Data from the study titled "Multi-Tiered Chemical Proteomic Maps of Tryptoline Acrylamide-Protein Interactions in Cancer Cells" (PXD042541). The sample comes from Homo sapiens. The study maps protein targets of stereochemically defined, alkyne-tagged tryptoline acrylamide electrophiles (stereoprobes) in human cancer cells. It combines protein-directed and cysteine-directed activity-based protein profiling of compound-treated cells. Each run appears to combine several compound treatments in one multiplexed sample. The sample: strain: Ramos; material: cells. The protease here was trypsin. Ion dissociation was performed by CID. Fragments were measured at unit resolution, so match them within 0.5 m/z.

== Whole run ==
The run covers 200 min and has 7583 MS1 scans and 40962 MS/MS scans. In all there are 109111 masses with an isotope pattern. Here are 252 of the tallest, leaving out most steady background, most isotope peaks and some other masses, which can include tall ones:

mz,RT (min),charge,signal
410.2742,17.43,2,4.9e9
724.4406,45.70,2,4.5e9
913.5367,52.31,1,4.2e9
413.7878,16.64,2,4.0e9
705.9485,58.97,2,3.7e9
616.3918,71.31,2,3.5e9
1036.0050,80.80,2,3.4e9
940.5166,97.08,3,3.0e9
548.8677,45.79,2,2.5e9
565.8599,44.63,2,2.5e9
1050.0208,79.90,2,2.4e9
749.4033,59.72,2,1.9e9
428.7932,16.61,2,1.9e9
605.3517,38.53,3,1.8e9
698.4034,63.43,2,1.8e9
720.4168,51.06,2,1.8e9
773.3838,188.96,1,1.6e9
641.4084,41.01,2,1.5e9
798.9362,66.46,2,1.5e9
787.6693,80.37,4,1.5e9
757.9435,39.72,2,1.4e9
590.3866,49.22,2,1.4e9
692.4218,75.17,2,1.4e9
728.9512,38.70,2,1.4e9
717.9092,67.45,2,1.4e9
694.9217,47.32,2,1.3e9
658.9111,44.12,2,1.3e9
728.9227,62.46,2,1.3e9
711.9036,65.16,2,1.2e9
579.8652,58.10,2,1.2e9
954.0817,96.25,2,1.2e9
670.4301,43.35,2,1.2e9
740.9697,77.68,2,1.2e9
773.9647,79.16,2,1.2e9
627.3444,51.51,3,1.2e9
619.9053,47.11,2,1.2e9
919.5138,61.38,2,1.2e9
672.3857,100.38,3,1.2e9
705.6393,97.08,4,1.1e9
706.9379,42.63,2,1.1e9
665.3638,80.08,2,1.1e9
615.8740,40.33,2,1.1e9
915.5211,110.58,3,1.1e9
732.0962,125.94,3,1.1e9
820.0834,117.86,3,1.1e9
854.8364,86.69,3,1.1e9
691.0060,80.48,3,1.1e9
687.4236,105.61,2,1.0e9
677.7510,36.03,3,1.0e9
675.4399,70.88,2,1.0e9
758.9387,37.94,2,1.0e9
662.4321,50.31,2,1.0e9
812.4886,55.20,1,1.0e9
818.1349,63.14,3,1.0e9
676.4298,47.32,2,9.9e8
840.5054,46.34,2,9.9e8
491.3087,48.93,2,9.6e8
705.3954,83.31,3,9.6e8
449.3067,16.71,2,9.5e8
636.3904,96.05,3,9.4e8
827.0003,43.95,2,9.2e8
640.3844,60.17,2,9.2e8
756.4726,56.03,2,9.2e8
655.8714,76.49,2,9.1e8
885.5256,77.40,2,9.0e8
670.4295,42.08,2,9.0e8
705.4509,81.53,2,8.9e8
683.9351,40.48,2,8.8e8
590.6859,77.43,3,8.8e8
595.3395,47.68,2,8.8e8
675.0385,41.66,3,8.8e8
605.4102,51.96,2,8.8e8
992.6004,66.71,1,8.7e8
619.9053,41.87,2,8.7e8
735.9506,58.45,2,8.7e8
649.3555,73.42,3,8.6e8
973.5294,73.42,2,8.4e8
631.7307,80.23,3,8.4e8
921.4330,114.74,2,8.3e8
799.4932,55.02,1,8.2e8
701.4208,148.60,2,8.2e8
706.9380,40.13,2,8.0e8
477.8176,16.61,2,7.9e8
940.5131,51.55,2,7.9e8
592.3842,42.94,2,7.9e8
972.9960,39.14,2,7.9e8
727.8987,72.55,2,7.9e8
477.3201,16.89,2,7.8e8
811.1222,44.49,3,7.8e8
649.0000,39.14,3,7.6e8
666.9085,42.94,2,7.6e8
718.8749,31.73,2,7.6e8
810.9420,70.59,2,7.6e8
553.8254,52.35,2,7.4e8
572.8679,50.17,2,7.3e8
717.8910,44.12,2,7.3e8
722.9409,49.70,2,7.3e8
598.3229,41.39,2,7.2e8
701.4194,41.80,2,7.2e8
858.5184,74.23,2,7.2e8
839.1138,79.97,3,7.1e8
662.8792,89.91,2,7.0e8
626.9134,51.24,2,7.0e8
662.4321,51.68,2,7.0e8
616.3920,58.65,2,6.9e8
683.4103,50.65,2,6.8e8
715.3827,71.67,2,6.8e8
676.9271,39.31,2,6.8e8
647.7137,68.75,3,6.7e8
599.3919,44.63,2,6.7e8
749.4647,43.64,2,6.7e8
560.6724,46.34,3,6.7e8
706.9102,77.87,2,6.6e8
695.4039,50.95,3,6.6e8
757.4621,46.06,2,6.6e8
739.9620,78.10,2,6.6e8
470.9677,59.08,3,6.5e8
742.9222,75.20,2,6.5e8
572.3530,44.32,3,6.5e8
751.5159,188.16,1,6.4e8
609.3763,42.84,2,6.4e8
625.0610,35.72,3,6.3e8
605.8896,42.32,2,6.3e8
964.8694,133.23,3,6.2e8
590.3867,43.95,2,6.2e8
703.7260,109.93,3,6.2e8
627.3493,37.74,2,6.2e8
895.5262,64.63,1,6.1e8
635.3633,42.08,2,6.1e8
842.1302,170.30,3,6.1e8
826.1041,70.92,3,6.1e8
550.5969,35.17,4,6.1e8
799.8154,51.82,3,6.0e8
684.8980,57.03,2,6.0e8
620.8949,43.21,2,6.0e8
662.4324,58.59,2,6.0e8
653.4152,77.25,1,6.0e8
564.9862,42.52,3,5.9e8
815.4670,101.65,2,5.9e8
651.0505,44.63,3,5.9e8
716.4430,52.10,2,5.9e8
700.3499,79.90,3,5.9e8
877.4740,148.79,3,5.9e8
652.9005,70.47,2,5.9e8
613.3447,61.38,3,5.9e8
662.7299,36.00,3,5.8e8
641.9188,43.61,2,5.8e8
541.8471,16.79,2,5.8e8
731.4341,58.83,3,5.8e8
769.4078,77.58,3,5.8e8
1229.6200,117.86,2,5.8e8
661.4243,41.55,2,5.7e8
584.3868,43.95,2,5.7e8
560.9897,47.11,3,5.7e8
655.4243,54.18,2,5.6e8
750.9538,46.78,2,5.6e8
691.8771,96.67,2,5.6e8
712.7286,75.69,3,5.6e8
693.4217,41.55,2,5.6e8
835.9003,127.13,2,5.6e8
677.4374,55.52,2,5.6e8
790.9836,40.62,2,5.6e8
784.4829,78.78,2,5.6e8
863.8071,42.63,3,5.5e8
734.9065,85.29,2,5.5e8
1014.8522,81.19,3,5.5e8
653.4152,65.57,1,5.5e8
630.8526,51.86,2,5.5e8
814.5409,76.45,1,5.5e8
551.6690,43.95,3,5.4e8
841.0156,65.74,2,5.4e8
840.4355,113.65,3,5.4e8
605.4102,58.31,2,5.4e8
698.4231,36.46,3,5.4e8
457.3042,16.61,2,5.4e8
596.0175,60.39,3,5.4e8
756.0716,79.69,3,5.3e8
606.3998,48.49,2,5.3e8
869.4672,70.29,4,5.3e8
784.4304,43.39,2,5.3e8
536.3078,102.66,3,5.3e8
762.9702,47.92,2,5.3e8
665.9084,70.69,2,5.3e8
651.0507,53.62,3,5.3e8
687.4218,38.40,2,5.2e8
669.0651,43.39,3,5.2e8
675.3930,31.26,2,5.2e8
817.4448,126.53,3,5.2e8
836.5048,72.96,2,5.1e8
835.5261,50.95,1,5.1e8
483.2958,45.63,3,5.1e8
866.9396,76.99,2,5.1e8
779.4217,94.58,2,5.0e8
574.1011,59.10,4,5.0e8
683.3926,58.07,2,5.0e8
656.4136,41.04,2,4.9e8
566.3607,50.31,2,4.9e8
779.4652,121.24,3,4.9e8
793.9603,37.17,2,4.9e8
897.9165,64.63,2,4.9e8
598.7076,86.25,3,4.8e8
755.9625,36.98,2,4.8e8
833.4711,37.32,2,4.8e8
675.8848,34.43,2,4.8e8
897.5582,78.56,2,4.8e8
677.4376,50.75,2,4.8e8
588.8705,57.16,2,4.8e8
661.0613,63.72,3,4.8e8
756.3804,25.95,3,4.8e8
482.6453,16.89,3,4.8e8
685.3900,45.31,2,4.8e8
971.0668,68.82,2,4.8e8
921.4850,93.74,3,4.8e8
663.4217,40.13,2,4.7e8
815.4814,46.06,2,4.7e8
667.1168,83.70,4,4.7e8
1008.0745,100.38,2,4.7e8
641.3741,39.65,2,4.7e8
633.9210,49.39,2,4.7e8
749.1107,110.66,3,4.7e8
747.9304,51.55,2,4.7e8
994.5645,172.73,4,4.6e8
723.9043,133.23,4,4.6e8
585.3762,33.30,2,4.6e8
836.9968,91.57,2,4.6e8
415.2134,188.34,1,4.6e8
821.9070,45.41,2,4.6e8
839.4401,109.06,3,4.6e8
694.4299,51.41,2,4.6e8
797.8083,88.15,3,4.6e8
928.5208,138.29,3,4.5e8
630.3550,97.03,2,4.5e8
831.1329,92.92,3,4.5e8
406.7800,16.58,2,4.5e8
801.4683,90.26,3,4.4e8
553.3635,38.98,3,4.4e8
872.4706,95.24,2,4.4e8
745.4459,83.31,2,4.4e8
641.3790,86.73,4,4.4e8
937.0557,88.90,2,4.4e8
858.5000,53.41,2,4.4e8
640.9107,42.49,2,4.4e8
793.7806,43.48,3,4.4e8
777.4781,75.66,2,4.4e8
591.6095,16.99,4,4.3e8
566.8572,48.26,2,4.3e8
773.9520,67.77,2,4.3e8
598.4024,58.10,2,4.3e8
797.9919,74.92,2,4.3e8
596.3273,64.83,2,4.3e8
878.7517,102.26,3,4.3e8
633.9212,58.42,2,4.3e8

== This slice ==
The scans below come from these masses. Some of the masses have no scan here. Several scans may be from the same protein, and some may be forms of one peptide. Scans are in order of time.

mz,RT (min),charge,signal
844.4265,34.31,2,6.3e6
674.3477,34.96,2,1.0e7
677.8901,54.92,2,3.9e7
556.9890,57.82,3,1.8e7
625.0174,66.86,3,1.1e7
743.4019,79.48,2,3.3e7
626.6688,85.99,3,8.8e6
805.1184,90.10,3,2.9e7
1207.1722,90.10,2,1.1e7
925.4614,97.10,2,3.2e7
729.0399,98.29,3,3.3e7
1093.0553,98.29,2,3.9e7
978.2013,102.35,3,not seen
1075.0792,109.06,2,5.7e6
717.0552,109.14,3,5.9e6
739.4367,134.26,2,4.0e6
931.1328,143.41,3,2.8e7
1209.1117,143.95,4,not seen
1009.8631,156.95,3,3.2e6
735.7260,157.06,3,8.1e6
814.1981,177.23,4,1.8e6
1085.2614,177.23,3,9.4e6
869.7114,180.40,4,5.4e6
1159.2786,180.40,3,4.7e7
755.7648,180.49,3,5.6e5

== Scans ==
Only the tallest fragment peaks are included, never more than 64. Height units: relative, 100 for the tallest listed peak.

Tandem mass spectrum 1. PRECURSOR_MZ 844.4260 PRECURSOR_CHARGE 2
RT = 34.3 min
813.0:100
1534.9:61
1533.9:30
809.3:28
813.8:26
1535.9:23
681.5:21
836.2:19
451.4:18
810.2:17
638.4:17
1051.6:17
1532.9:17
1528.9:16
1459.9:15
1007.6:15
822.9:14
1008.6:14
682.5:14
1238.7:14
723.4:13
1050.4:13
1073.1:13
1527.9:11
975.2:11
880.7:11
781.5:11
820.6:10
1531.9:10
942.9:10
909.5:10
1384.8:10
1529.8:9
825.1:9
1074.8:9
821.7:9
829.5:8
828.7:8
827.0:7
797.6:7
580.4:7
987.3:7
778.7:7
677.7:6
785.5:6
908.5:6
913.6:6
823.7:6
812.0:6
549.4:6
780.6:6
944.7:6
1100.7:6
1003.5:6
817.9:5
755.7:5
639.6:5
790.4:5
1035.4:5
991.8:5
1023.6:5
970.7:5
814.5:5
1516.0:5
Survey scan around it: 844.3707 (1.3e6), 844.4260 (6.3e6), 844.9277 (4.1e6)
Suggested sequence: unknown

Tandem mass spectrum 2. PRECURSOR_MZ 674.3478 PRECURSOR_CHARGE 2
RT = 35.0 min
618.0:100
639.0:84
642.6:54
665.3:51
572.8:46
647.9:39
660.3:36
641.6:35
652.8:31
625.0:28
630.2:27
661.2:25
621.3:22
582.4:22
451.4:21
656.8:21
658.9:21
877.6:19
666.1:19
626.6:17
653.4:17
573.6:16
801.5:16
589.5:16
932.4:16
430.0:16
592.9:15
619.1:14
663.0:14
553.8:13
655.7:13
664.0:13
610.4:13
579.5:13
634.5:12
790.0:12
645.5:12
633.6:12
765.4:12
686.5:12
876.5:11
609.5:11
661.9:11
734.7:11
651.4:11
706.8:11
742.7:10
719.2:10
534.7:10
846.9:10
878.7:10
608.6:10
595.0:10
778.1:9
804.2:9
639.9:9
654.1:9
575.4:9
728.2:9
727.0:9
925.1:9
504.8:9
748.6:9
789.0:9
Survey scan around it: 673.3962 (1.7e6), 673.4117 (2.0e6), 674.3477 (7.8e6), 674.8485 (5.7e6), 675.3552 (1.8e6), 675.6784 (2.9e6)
Suggested sequence: unknown

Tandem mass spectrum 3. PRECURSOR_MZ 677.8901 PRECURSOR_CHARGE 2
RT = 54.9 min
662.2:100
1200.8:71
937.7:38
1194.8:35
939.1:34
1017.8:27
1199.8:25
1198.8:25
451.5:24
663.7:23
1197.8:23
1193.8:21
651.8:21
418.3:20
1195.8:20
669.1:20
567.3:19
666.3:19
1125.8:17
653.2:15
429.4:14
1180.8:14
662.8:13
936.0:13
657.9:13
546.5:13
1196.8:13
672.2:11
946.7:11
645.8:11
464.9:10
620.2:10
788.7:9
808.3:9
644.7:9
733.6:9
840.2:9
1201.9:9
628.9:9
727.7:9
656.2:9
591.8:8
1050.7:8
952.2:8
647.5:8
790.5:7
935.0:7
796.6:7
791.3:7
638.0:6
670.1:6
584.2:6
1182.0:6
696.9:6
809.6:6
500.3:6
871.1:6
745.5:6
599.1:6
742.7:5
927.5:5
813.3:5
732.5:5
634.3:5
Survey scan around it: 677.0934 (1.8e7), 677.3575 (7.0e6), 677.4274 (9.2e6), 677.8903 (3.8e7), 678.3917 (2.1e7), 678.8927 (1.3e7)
Suggested sequence: (tmtpro)-LQELSAAYR 99%
From: mRNA (2'-O-methyladenosine-N(6)-)-methyltransferase (PCIF1, Q9H4Z3)
Fragment assignments: 937.7 (y8) | 1017.8 (b7) | 418.3 (b1) | 669.1 (prec-H2O 2+) | 567.3 (y5) | 1180.8 (b8) | 546.5 (b2) | 946.7 (b6) | 788.7 (b4) | 647.5 (a3) | 809.6 (y7)

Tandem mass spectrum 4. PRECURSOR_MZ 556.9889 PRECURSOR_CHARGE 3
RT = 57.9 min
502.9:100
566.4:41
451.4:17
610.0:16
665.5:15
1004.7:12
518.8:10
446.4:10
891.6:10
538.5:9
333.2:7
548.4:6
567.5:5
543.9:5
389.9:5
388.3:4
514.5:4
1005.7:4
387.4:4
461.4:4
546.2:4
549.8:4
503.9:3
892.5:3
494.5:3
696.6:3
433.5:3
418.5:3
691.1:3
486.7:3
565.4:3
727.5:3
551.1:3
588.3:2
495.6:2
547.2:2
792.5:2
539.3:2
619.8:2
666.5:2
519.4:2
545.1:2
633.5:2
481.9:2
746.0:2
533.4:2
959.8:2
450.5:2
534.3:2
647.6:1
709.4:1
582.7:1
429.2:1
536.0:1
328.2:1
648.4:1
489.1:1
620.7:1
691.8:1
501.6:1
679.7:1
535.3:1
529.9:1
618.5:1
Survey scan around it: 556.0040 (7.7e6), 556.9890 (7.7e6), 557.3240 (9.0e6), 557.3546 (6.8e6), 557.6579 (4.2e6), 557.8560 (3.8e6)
Suggested sequence: NHPQMIAVLVDK(tmtpro) 99%
From: Nuclear cap-binding protein subunit 1 (NCBP1, Q09161)
Fragment assignments: 502.9 (b9 2+) | 566.4 (y2) | 451.4 (y1) | 610.0 (b11 2+) | 665.5 (y3) | 1004.7 (b9) | 446.4 (b8 2+) | 891.6 (b8) | 548.4 (y2-H2O) | 567.5 (y2 isotope) | 389.9 (y4 2+) | 1005.7 (b9 isotope) | 892.5 (b8 isotope) | 792.5 (b7) | 666.5 (y3 isotope)

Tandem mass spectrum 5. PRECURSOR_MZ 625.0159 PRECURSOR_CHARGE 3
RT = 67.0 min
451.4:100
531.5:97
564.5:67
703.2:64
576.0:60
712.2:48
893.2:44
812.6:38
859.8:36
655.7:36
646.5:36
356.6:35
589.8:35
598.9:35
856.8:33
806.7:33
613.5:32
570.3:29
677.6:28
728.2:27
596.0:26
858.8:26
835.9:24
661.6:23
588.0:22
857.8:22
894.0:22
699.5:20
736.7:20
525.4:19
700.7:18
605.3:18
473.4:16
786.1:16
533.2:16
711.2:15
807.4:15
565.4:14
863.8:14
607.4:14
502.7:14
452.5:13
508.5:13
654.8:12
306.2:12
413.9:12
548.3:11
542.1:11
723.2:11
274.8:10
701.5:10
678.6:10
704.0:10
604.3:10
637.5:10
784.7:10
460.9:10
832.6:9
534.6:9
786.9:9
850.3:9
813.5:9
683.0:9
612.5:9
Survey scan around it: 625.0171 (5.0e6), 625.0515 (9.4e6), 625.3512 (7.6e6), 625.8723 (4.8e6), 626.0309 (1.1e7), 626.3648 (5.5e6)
Suggested sequence: (tmtpro)-RLGEWDLPEAVQR 50% or (tmtpro)-EDAQDFEGLLK(tmtpro) 5%
From: Threonine--tRNA ligase, mitochondrial (TARS2, Q9BW92), if the peptide is right
Fragment assignments (top candidate): 531.5 (b6 2+) | 812.6 (y7) | 588.0 (b7 2+) | 699.5 (y6) | 736.7 (b10 2+) | 473.4 (y4) | 786.1 (b11 2+) | 813.5 (y7 isotope)

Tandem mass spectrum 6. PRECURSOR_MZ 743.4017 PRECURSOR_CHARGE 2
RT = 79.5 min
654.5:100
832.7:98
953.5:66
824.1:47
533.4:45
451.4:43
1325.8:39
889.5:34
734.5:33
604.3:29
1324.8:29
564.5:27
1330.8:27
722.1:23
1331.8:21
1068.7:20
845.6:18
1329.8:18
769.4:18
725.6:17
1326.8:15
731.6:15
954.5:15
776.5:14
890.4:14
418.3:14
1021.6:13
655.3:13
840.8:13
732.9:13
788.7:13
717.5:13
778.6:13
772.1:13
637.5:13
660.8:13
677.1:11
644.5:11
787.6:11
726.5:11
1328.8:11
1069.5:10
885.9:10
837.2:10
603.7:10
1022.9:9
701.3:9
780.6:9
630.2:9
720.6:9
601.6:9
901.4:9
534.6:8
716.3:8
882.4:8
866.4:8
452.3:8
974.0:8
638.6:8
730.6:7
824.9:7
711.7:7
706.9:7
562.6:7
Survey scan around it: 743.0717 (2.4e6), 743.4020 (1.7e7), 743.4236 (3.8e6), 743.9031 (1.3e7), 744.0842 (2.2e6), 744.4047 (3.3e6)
Suggested sequence: (tmtpro)-LDALDSFGSTR 99%
From: Zinc finger CCCH domain-containing protein 7B (ZC3H7B, Q9UGR2)
Fragment assignments: 654.5 (y6) | 832.7 (b5) | 953.5 (y9) | 533.4 (b2) | 734.5 (prec-H2O 2+) | 604.3 (b3) | 1068.7 (y10) | 769.4 (y7) | 954.5 (y9 isotope) | 418.3 (b1) | 655.3 (y6 isotope) | 717.5 (b4) | 534.6 (b2 isotope) | 882.4 (y8)

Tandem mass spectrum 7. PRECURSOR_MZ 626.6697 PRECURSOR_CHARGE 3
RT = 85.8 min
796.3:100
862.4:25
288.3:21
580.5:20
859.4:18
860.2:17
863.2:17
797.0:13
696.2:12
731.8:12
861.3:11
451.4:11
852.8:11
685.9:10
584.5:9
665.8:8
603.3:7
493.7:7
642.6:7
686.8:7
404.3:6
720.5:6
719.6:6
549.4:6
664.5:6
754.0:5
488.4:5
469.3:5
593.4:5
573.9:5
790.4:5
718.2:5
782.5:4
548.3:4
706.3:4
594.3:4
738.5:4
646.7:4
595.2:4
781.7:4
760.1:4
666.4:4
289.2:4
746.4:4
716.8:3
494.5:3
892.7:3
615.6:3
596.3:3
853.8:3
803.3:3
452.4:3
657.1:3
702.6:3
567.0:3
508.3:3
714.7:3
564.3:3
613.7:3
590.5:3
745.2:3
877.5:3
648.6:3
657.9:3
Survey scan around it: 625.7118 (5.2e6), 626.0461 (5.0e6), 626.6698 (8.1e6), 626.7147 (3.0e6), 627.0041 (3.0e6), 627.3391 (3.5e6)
Suggested sequence: (tmtpro)-VWEAWREEAELR 99%
From: Threonine--tRNA ligase, mitochondrial (TARS2, Q9BW92)
Fragment assignments: 796.3 (b10 2+) | 288.3 (y2) | 580.5 (y9 2+) | 696.2 (b8 2+) | 731.8 (b9 2+) | 852.8 (b11 2+) | 404.3 (b1) | 719.6 (b3) | 488.4 (y4) | 790.4 (b4) | 746.4 (y6) | 590.5 (b2)

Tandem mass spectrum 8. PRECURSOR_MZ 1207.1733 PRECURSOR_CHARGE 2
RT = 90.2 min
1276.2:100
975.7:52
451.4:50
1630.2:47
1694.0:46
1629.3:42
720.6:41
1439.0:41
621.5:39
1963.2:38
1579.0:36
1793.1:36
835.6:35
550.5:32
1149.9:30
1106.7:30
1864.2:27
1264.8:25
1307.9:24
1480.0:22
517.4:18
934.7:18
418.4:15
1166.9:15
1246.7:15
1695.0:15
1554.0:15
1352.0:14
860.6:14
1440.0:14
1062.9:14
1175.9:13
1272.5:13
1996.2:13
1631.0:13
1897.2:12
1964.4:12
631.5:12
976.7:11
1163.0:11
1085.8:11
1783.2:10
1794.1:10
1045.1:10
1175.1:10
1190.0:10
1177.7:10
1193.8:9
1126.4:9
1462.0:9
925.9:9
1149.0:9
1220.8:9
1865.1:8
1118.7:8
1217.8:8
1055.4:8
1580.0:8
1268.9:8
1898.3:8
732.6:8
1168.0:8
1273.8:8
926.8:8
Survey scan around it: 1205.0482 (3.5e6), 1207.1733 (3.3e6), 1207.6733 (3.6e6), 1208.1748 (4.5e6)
Suggested sequence: (tmtpro)-LVNTQDMSASQVDVAVK(tmtpro) 99%
From: Mismatch repair endonuclease PMS2 (PMS2, P54278)
Fragment assignments: 975.7 (b6) | 451.4 (y1) | 1694.0 (b13) | 720.6 (y4) | 1439.0 (y11) | 621.5 (y3) | 1963.2 (b16) | 1579.0 (b12) | 1793.1 (b14) | 835.6 (y5) | 550.5 (y2) | 1149.9 (y8) | 1106.7 (b7) | 1864.2 (b15) | 1264.8 (b9) | 1307.9 (y10) | 1480.0 (b11) | 517.4 (b2) | 934.7 (y6) | 418.4 (b1) | 1246.7 (b9-H2O) | 1695.0 (b13 isotope) | 1554.0 (y12) | 1352.0 (b10) | 860.6 (b5) | 1440.0 (y11 isotope) | 1062.9 (y7) | 1996.2 (y16) | 1897.2 (y15) | 1964.4 (b16 isotope) | 631.5 (b3) | 976.7 (b6 isotope) | 1783.2 (y14) | 1794.1 (b14 isotope) | 1193.8 (b8) | 1220.8 (y9) | 1865.1 (b15 isotope) | 1580.0 (b12 isotope) | 1898.3 (y15 isotope) | 732.6 (b4)

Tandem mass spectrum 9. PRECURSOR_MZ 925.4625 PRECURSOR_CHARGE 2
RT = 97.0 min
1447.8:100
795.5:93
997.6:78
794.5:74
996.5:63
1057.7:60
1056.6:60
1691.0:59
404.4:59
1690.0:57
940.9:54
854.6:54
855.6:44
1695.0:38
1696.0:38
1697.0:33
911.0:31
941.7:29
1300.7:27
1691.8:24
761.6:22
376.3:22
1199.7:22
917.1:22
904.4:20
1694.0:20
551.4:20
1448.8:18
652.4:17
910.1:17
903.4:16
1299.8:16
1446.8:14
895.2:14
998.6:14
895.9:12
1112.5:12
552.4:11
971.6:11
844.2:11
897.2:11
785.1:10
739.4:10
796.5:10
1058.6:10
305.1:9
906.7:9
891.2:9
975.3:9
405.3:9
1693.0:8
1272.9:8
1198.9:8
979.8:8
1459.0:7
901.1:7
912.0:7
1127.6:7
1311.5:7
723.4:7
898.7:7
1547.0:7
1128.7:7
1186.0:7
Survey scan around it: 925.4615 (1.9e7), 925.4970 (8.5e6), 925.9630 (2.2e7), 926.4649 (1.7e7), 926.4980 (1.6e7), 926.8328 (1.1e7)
Suggested sequence: (tmtpro)-VFTSDSDASGWAFR 99%
From: Zinc finger CCCH domain-containing protein 7B (ZC3H7B, Q9UGR2)
Fragment assignments: 794.5 (y7) | 996.5 (y9) | 1056.6 (b7) | 404.4 (b1) | 854.6 (b5) | 376.3 (y3-NH3 or a1) | 551.4 (b2) | 652.4 (b3) | 1299.8 (y12) | 1446.8 (y13) | 739.4 (b4) | 305.1 (y2-NH3) | 405.3 (b1 isotope) | 1127.6 (b8) | 723.4 (y6)

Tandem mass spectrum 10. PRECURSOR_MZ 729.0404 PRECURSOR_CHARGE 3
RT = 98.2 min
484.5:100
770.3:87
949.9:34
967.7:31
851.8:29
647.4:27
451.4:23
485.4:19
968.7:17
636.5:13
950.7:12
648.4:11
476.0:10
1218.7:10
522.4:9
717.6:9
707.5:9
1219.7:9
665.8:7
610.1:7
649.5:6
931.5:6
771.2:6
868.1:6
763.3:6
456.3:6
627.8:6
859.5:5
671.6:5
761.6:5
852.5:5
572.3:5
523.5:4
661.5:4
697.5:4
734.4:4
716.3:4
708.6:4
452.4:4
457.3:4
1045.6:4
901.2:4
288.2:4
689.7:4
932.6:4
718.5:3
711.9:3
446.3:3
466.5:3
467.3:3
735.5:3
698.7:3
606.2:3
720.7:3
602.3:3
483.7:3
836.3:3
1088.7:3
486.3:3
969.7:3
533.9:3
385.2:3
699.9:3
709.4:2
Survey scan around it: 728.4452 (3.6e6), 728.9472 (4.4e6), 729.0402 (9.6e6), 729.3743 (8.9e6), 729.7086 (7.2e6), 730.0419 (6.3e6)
Suggested sequence: (ac)-MNPVYSPGSSGVPYANAK(tmtpro) 99%
From: Myelin-associated neurite-outgrowth inhibitor (FAM168B, A1KXE4)
Fragment assignments: 484.5 (y6 2+ or b4) | 770.3 (y13 2+) | 949.9 (y16 2+) | 967.7 (y6) | 851.8 (y14 2+) | 647.4 (b5) | 451.4 (y1) | 968.7 (y6 isotope) | 636.5 (y3) | 648.4 (b5 isotope) | 1218.7 (b12) | 522.4 (y2) | 717.6 (y12-H2O 2+) | 707.5 (y4) | 1219.7 (b12 isotope) | 610.1 (b12 2+) | 868.1 (b17 2+) | 456.3 (a4) | 523.5 (y2 isotope) | 734.4 (b6) | 708.6 (y4 isotope) | 452.4 (y1 isotope) | 901.2 (y15 2+) | 288.2 (b2) | 606.2 (y9 2+) | 533.9 (y7 2+) | 385.2 (b3)

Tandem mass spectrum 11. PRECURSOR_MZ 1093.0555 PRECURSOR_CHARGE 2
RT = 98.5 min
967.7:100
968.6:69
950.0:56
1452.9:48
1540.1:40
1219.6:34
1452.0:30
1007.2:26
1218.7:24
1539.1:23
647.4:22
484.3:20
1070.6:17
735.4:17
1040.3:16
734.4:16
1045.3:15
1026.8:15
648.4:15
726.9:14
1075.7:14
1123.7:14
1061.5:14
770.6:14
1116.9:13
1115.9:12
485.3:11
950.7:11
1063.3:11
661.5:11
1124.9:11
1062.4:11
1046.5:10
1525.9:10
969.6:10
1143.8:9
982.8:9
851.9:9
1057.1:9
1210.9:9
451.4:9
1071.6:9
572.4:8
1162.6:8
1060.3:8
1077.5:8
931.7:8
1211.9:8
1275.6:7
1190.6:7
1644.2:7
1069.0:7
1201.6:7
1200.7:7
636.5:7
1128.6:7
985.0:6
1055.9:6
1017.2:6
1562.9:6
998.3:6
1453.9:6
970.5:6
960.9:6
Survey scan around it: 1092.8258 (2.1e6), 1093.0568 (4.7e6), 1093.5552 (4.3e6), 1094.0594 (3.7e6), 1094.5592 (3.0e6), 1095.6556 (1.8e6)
The same neutral mass as scan 10, in a different charge state and at about the same time. Recurring here: scan 10's b5, b6, b12, y1, y3, y6 and y16 2+.
Suggested sequence: (ac)-MNPVYSPGSSGVPYANAK(tmtpro) 99%
From: Myelin-associated neurite-outgrowth inhibitor (FAM168B, A1KXE4)
Fragment assignments: 967.7 (y6) | 968.6 (y6 isotope) | 950.0 (y16 2+) | 1218.7 (b12) | 647.4 (b5) | 484.3 (b4) | 734.4 (b6) | 1123.7 (y8) | 950.7 (y6-NH3) | 1124.9 (y8 isotope) | 1210.9 (y9) | 451.4 (y1) | 1211.9 (y9 isotope) | 1190.6 (a12) | 1201.6 (b12-NH3) | 1200.7 (b12-H2O) | 636.5 (y3)

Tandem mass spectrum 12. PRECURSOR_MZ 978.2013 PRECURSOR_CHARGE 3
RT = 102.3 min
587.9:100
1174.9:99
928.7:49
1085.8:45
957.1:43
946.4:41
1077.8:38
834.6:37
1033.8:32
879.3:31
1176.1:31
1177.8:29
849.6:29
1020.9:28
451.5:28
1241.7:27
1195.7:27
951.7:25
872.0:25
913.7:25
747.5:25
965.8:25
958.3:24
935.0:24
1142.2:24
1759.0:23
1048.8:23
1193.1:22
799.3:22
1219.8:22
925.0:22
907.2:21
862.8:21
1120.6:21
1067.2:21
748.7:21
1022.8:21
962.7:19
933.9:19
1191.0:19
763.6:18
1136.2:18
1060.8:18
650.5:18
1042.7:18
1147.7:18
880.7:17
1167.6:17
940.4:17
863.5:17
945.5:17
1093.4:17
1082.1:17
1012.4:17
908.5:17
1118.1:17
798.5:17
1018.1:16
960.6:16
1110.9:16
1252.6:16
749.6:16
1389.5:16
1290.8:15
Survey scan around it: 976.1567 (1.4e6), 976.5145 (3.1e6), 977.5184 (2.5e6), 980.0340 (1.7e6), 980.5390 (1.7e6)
Suggested sequence: (tmtpro)-C(cam)SLALPHDESVTQLGQELAQK(tmtpro) 90%
From: Zinc finger CCCH domain-containing protein 7B (ZC3H7B, Q9UGR2)
Fragment assignments: 928.7 (b14 2+ or b6-H2O) | 1085.8 (b17 2+) | 957.1 (b15 2+) | 1077.8 (y7) | 1033.8 (y16-H2O 2+) | 1177.8 (b19 2+) | 849.6 (b5) | 451.5 (y1) | 1241.7 (b20 2+) | 872.0 (b13 2+) | 1142.2 (b18 2+) | 1191.0 (y8) | 763.6 (y4) | 650.5 (y3) | 1042.7 (y16 2+)

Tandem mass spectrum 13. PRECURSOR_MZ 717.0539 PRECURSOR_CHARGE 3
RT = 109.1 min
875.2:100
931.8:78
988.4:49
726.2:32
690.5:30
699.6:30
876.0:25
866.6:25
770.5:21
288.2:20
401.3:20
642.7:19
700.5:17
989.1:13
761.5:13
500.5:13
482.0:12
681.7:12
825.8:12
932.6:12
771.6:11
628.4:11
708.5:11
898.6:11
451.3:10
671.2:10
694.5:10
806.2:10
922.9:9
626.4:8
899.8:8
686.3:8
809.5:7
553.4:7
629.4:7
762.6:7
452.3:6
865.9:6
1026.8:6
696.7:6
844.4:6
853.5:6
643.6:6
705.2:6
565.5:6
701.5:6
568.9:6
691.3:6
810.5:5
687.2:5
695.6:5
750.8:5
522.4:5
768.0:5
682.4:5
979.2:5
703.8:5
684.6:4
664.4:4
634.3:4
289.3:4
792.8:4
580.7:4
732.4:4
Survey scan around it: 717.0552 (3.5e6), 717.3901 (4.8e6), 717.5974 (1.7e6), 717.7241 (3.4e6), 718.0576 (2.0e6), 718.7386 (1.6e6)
Suggested sequence: (tmtpro)-FLEDGPC(cam)QQAAQVLIR 99%
From: PH-interacting protein (PHIP, Q8WWQ0)
Fragment assignments: 875.2 (b13 2+) | 931.8 (b14 2+) | 988.4 (b15 2+) | 726.2 (b10 2+) | 690.5 (b9 2+) | 699.6 (y6) | 770.5 (y7) | 288.2 (y2) | 401.3 (y3) | 642.7 (y11 2+) | 700.5 (y6 isotope) | 761.5 (b11 2+) | 500.5 (y4) | 825.8 (b12 2+) | 771.6 (y7 isotope) | 628.4 (y5) | 898.6 (y8) | 671.2 (y12 2+) | 694.5 (b3) | 626.4 (b8 2+) | 809.5 (b4) | 1026.8 (y9) | 565.5 (b2) | 695.6 (b3 isotope)

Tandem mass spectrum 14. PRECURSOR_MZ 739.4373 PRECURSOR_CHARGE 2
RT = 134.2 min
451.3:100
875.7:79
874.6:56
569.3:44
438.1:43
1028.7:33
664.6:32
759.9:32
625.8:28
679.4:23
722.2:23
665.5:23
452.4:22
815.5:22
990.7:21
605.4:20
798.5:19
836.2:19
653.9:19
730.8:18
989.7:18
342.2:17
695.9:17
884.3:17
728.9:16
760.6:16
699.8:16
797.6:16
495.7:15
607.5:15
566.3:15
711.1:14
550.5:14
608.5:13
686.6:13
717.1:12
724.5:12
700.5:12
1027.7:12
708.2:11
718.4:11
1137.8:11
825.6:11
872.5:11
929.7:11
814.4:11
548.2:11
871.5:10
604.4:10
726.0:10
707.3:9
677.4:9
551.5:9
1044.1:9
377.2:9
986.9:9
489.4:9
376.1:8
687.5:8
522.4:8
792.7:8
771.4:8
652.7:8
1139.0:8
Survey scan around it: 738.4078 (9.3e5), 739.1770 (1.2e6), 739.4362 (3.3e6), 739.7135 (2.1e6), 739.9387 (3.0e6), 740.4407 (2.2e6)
Suggested sequence: DLLFDPLGGVK(tmtpro) 99%
From: Zinc finger CCCH domain-containing protein 7B (ZC3H7B, Q9UGR2)
Fragment assignments: 451.3 (y1) | 874.6 (y6) | 569.3 (y8 2+) | 438.1 (y6 2+) | 664.6 (y4) | 452.4 (y1 isotope) | 989.7 (y7) | 342.2 (b3) | 607.5 (y3) | 550.5 (y2) | 1027.7 (b10) | 814.4 (b7) | 871.5 (b8) | 604.4 (b5) | 489.4 (b4)

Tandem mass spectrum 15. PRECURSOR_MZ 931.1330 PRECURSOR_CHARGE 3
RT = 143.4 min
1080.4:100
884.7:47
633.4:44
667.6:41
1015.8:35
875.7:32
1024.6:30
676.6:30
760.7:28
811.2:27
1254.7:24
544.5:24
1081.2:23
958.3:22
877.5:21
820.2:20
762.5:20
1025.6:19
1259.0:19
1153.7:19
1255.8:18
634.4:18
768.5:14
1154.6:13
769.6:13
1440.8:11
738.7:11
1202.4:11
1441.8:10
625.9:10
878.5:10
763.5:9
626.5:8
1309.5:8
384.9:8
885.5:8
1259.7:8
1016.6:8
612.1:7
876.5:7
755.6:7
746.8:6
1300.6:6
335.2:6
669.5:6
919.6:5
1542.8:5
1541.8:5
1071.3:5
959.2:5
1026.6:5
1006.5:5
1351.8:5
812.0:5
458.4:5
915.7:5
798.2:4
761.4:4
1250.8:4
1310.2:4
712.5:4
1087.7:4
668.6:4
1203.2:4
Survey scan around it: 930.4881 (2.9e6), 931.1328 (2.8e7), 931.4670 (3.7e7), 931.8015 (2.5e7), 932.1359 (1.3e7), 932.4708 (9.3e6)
Suggested sequence: (tmtpro)-HNIVFGDYTWTEFDEPFLTR 99%
From: Pachytene checkpoint protein 2 homolog (TRIP13, Q15645)
Fragment assignments: 1080.4 (b15 2+) | 884.7 (b12 2+) | 633.4 (y5) | 667.6 (b9-H2O 2+) | 1015.8 (b14 2+) | 875.7 (b12-H2O 2+) | 1024.6 (y8) | 676.6 (b9 2+) | 760.7 (b10-H2O 2+) | 811.2 (b11-H2O 2+) | 1254.7 (y10) | 544.5 (b7 2+) | 958.3 (b13 2+) | 877.5 (y7) | 820.2 (b11 2+) | 762.5 (y6) | 1025.6 (y8 isotope) | 1259.0 (b18 2+) | 1153.7 (y9) | 1255.8 (y10 isotope) | 634.4 (y5 isotope) | 768.5 (b4) | 1154.6 (y9 isotope) | 1440.8 (y11) | 1202.4 (b17 2+) | 1441.8 (y11 isotope) | 625.9 (b8 2+) | 878.5 (y7 isotope) | 763.5 (y6 isotope) | 1309.5 (b19 2+) | 384.9 (b4 2+) | 335.2 (b3 2+) | 669.5 (b3) | 1542.8 (y12 isotope) | 1541.8 (y12) | 1351.8 (b9) | 458.4 (b5 2+) | 915.7 (b5) | 1250.8 (b8) | 1087.7 (b7)

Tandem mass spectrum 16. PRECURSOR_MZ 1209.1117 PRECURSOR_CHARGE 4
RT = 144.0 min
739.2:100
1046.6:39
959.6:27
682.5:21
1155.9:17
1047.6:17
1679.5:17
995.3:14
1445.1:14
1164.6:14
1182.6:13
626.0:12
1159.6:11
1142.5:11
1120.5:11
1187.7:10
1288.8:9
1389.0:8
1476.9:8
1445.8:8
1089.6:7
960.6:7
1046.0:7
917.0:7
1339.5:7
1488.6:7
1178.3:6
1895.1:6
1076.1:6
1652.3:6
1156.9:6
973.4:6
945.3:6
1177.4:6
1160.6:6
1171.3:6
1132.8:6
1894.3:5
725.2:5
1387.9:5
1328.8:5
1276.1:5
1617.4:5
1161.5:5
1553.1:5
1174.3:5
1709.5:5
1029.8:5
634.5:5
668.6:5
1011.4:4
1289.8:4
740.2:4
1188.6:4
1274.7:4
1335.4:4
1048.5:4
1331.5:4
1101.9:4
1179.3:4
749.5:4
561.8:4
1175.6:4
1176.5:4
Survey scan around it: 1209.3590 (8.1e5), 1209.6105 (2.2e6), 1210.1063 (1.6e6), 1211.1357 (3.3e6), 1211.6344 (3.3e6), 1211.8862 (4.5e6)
Suggested sequence: (tmtpro)-ENC(cam)REEQLIPQMGVTSSGLNQVLSQQANQEISPLDSMIQR at M+1 45% or (tmtpro)-ENC(cam)REEQLIPQ(deam)MGVTSSGLNQVLSQQANQEISPLDSMIQR 10% or (tmtpro)-ENC(cam)REEQLIPQMGVTSSGLNQ(deam)VLSQQANQEISPLDSMIQR 5% or (tmtpro)-ENC(cam)REEQLIPQMGVTSSGLN(deam)QVLSQQANQEISPLDSMIQR 5%
From: PH-interacting protein (PHIP, Q8WWQ0), if the peptide is right
Fragment assignments (top candidate): 739.2 (b9 2+) | 1046.6 (y9) | 959.6 (y8) | 682.5 (b8 2+) | 1047.6 (y9 isotope) | 995.3 (b14 2+) | 1445.1 (b23 2+) | 626.0 (b7 2+) | 1159.6 (y10) | 1288.8 (y11) | 1476.9 (b9) | 960.6 (y8 isotope) | 917.0 (b12 2+) | 1160.6 (y10 isotope) | 1132.8 (b17 2+) | 1328.8 (y24 2+) | 634.5 (y5) | 1289.8 (y11 isotope) | 1274.7 (b20 2+) | 749.5 (y6) | 561.8 (b6 2+)

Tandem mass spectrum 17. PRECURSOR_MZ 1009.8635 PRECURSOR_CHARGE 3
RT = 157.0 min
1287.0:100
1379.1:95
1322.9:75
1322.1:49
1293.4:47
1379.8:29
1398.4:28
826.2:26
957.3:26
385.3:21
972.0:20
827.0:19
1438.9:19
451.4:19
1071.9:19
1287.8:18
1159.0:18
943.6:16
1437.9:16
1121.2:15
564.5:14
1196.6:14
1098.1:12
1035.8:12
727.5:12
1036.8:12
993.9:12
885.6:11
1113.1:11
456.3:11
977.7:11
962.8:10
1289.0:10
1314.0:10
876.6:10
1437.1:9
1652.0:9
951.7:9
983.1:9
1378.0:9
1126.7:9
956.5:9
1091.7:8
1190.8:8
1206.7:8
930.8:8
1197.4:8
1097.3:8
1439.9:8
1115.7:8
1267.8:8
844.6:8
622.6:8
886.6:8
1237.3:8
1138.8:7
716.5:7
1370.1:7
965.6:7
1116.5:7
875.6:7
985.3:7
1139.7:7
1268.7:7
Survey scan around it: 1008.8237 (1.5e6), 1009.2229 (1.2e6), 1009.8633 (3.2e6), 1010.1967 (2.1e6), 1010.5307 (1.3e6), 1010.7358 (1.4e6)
Suggested sequence: (tmtpro)-QALVQYMEGLNVADYAASDQVALPR at M+1 70% or (tmtpro)-QALVQYMEGLN(deam)VADYAASDQVALPR 15%
From: Zinc finger CCCH domain-containing protein 7B (ZC3H7B, Q9UGR2)
Fragment assignments (top candidate): 1322.1 (b22 2+) | 826.2 (b12 2+) | 385.3 (y3) | 1071.9 (b17 2+) | 1437.9 (b10) | 1196.6 (y22-H2O 2+) | 885.6 (y8) | 456.3 (y4) | 1378.0 (b23 2+) | 956.5 (y9) | 1190.8 (y11) | 1267.8 (b8) | 844.6 (b5) | 886.6 (y8 isotope) | 1138.8 (b7) | 716.5 (b4) | 1268.7 (b8 isotope)

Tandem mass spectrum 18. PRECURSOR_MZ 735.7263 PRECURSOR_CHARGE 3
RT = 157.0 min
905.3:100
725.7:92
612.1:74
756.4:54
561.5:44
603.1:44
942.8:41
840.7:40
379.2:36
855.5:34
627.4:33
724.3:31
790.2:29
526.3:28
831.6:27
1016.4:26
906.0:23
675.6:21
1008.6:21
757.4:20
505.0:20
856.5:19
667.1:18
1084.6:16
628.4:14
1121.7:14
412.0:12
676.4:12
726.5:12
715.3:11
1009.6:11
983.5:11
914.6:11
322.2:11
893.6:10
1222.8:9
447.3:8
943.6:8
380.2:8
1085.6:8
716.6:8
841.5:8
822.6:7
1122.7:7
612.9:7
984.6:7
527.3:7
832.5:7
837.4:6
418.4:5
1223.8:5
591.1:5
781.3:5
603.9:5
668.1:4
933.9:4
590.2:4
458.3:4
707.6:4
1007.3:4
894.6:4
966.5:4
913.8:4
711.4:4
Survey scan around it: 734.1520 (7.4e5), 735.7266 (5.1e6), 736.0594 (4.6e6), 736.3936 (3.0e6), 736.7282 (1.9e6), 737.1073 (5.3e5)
Suggested sequence: (tmtpro)-IQEFADLTQVETFGFR 99%
From: Mismatch repair endonuclease PMS2 (PMS2, P54278)
Fragment assignments: 905.3 (b13-H2O 2+) | 725.7 (b10 2+) | 612.1 (b8 2+) | 756.4 (y6) | 561.5 (b7 2+) | 603.1 (b8-H2O 2+) | 942.8 (b14 2+) | 840.7 (b12 2+) | 379.2 (y3) | 855.5 (y7) | 627.4 (y5) | 790.2 (b11 2+) | 526.3 (y4) | 831.6 (b12-H2O 2+) | 1016.4 (b15 2+) | 675.6 (b3) | 1008.6 (b6) | 757.4 (y6 isotope) | 505.0 (b6 2+) | 856.5 (y7 isotope) | 667.1 (b9-H2O 2+) | 1084.6 (y9) | 628.4 (y5 isotope) | 1121.7 (b7) | 412.0 (b4 2+) | 676.4 (b3 isotope) | 1009.6 (b6 isotope) | 983.5 (y8) | 322.2 (y2) | 893.6 (b5) | 1222.8 (b8) | 447.3 (b5 2+) | 380.2 (y3 isotope) | 1085.6 (y9 isotope) | 822.6 (b4) | 1122.7 (b7 isotope) | 984.6 (y8 isotope) | 527.3 (y4 isotope) | 837.4 (y7-H2O) | 418.4 (b1) | 1223.8 (b8 isotope) | 966.5 (y8-NH3)

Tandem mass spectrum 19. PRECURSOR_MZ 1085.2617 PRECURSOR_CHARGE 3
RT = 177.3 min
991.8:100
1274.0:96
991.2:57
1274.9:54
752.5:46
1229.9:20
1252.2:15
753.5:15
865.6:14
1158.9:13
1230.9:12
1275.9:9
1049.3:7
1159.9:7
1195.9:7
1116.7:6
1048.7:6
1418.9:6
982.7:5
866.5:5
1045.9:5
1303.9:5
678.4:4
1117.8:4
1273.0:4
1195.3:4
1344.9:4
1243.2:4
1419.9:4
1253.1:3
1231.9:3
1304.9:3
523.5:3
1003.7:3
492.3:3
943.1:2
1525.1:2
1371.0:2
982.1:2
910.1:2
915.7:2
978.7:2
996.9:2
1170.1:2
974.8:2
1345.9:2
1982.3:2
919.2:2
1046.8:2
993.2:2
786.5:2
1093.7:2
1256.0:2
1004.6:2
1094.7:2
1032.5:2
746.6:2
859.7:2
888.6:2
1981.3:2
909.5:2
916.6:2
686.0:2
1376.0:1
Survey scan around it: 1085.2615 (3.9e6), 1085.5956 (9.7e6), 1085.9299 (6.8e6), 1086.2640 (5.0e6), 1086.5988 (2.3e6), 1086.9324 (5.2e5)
Suggested sequence: (tmtpro)-LAASVLDALDPPGPTLDPLDLLPYSETR 99%
From: Zinc finger CCCH domain-containing protein 7B (ZC3H7B, Q9UGR2)
Fragment assignments: 1274.0 (b10) | 991.2 (y18 2+) | 1274.9 (b10 isotope) | 752.5 (y6) | 753.5 (y6 isotope) | 865.6 (y7) | 1158.9 (b9) | 1159.9 (b9 isotope) | 1048.7 (y19 2+) | 866.5 (y7 isotope) | 1045.9 (b8) | 1303.9 (y11) | 1195.3 (b21 2+) | 1304.9 (y11 isotope) | 523.5 (b8 2+) | 492.3 (y4) | 1525.1 (b13) | 1371.0 (b11) | 978.7 (y8) | 974.8 (b7) | 1982.3 (y18 isotope) | 1046.8 (b8 isotope) | 1093.7 (y9) | 746.6 (b5) | 1981.3 (y18)

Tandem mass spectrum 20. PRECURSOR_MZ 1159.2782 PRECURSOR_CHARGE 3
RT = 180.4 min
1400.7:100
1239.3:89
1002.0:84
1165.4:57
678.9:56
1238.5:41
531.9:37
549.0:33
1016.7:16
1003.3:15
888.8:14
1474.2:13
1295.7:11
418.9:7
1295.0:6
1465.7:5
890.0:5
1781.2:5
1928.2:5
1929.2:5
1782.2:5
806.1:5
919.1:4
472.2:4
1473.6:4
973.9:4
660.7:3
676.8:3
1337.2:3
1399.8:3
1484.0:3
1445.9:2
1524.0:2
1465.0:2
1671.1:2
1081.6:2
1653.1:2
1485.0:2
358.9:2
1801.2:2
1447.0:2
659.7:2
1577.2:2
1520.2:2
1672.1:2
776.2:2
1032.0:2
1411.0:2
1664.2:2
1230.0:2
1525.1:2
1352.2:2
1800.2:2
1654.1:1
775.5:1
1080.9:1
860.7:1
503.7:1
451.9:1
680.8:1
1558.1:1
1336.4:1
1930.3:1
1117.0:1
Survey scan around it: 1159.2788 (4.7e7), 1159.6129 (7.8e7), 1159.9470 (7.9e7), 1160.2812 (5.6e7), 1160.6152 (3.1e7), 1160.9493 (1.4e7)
Suggested sequence: (ac)-MDELFPLIFPAEPAQASGPYVEIIEQPK(tmtpro) 90%
From: Transcription factor p65 (RELA, Q04206)
Fragment assignments: 1400.7 (b25 2+) | 1238.5 (y20 2+) | 888.8 (b7) | 1295.0 (y21 2+) | 1473.6 (y24 2+) | 1399.8 (y23 2+) | 1445.9 (b12) | 1447.0 (b12 isotope)

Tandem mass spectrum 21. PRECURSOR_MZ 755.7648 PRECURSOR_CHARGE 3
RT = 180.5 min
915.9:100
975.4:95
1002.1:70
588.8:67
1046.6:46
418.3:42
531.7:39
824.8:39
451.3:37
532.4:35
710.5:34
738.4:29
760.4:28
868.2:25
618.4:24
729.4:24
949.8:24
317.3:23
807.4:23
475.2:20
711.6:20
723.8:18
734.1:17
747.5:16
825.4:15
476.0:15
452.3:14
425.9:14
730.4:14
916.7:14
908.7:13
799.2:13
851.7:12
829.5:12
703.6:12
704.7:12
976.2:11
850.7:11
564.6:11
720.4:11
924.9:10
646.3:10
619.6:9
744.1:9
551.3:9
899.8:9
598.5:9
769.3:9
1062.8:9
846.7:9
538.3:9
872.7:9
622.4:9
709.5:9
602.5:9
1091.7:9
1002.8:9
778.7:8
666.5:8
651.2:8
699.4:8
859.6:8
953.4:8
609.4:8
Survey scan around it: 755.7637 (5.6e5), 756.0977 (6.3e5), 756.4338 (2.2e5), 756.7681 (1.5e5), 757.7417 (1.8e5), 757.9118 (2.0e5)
Suggested sequence: (tmtpro)-DALVFVLIDEVESLTAAR 99%
From: Pachytene checkpoint protein 2 homolog (TRIP13, Q15645)
Fragment assignments: 915.9 (b14-H2O 2+) | 975.4 (b15 2+ or y9) | 418.3 (y4) | 824.8 (b12 2+) | 710.5 (b10 2+) | 760.4 (b11 2+) | 868.2 (b13 2+) | 618.4 (y6) | 729.4 (y7-H2O) | 949.8 (b6) | 317.3 (y3) | 747.5 (y7) | 730.4 (y7-H2O isotope) | 829.5 (y8-NH3) | 703.6 (b4) | 850.7 (b5) | 924.9 (b14 2+) | 619.6 (y6 isotope) | 1062.8 (b7) | 846.7 (y8) | 602.5 (y11 2+)

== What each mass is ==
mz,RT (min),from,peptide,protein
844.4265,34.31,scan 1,unknown,-
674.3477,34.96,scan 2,unknown,-
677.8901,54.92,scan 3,(tmtpro)-LQELSAAYR,PCIF1
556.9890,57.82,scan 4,NHPQMIAVLVDK(tmtpro),NCBP1
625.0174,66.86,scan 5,(tmtpro)-RLGEWDLPEAVQR (uncertain),"TARS2, if the peptide is right"
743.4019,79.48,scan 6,(tmtpro)-LDALDSFGSTR,ZC3H7B
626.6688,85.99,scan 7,(tmtpro)-VWEAWREEAELR,TARS2
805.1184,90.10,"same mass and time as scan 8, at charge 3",(tmtpro)-LVNTQDMSASQVDVAVK(tmtpro),PMS2
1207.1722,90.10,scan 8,(tmtpro)-LVNTQDMSASQVDVAVK(tmtpro),PMS2
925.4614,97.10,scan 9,(tmtpro)-VFTSDSDASGWAFR,ZC3H7B
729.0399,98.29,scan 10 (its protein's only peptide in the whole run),(ac)-MNPVYSPGSSGVPYANAK(tmtpro),FAM168B (rests on one peptide)
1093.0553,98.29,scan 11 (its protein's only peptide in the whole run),(ac)-MNPVYSPGSSGVPYANAK(tmtpro),FAM168B (rests on one peptide)
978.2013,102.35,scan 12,(tmtpro)-C(cam)SLALPHDESVTQLGQELAQK(tmtpro),ZC3H7B
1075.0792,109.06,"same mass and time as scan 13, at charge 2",(tmtpro)-FLEDGPC(cam)QQAAQVLIR,PHIP
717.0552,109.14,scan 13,(tmtpro)-FLEDGPC(cam)QQAAQVLIR,PHIP
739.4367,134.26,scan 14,DLLFDPLGGVK(tmtpro),ZC3H7B
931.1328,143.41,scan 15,(tmtpro)-HNIVFGDYTWTEFDEPFLTR,TRIP13
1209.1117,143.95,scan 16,(tmtpro)-ENC(cam)REEQLIPQMGVTSSGLNQVLSQQANQEISPLDSMIQR at M+1 (only a guess),"PHIP, if the peptide is right"
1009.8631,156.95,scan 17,(tmtpro)-QALVQYMEGLNVADYAASDQVALPR at M+1 (uncertain),ZC3H7B
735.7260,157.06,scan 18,(tmtpro)-IQEFADLTQVETFGFR,PMS2
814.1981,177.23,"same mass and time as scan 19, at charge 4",(tmtpro)-LAASVLDALDPPGPTLDPLDLLPYSETR,ZC3H7B
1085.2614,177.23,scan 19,(tmtpro)-LAASVLDALDPPGPTLDPLDLLPYSETR,ZC3H7B
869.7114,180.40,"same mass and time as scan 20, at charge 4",(ac)-MDELFPLIFPAEPAQASGPYVEIIEQPK(tmtpro),RELA
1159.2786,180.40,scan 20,(ac)-MDELFPLIFPAEPAQASGPYVEIIEQPK(tmtpro),RELA
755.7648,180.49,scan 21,(tmtpro)-DALVFVLIDEVESLTAAR,TRIP13

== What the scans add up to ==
- Scans 6, 9, 12, 14, 17 and 19: 6 peptides of Zinc finger CCCH domain-containing protein 7B (ZC3H7B, Q9UGR2). These scans cover residues 54-78, 142-162, 331-369, 523-533 and 870-883 of its 977 residues.
- Scans 8 and 18: 2 peptides of Mismatch repair endonuclease PMS2 (PMS2, P54278). These scans cover residues 92-107 and 594-610 of its 862 residues.
- Scans 15 and 21: 2 peptides of Pachytene checkpoint protein 2 homolog (TRIP13, Q15645). These scans cover residues 49-68 and 244-261 of its 432 residues.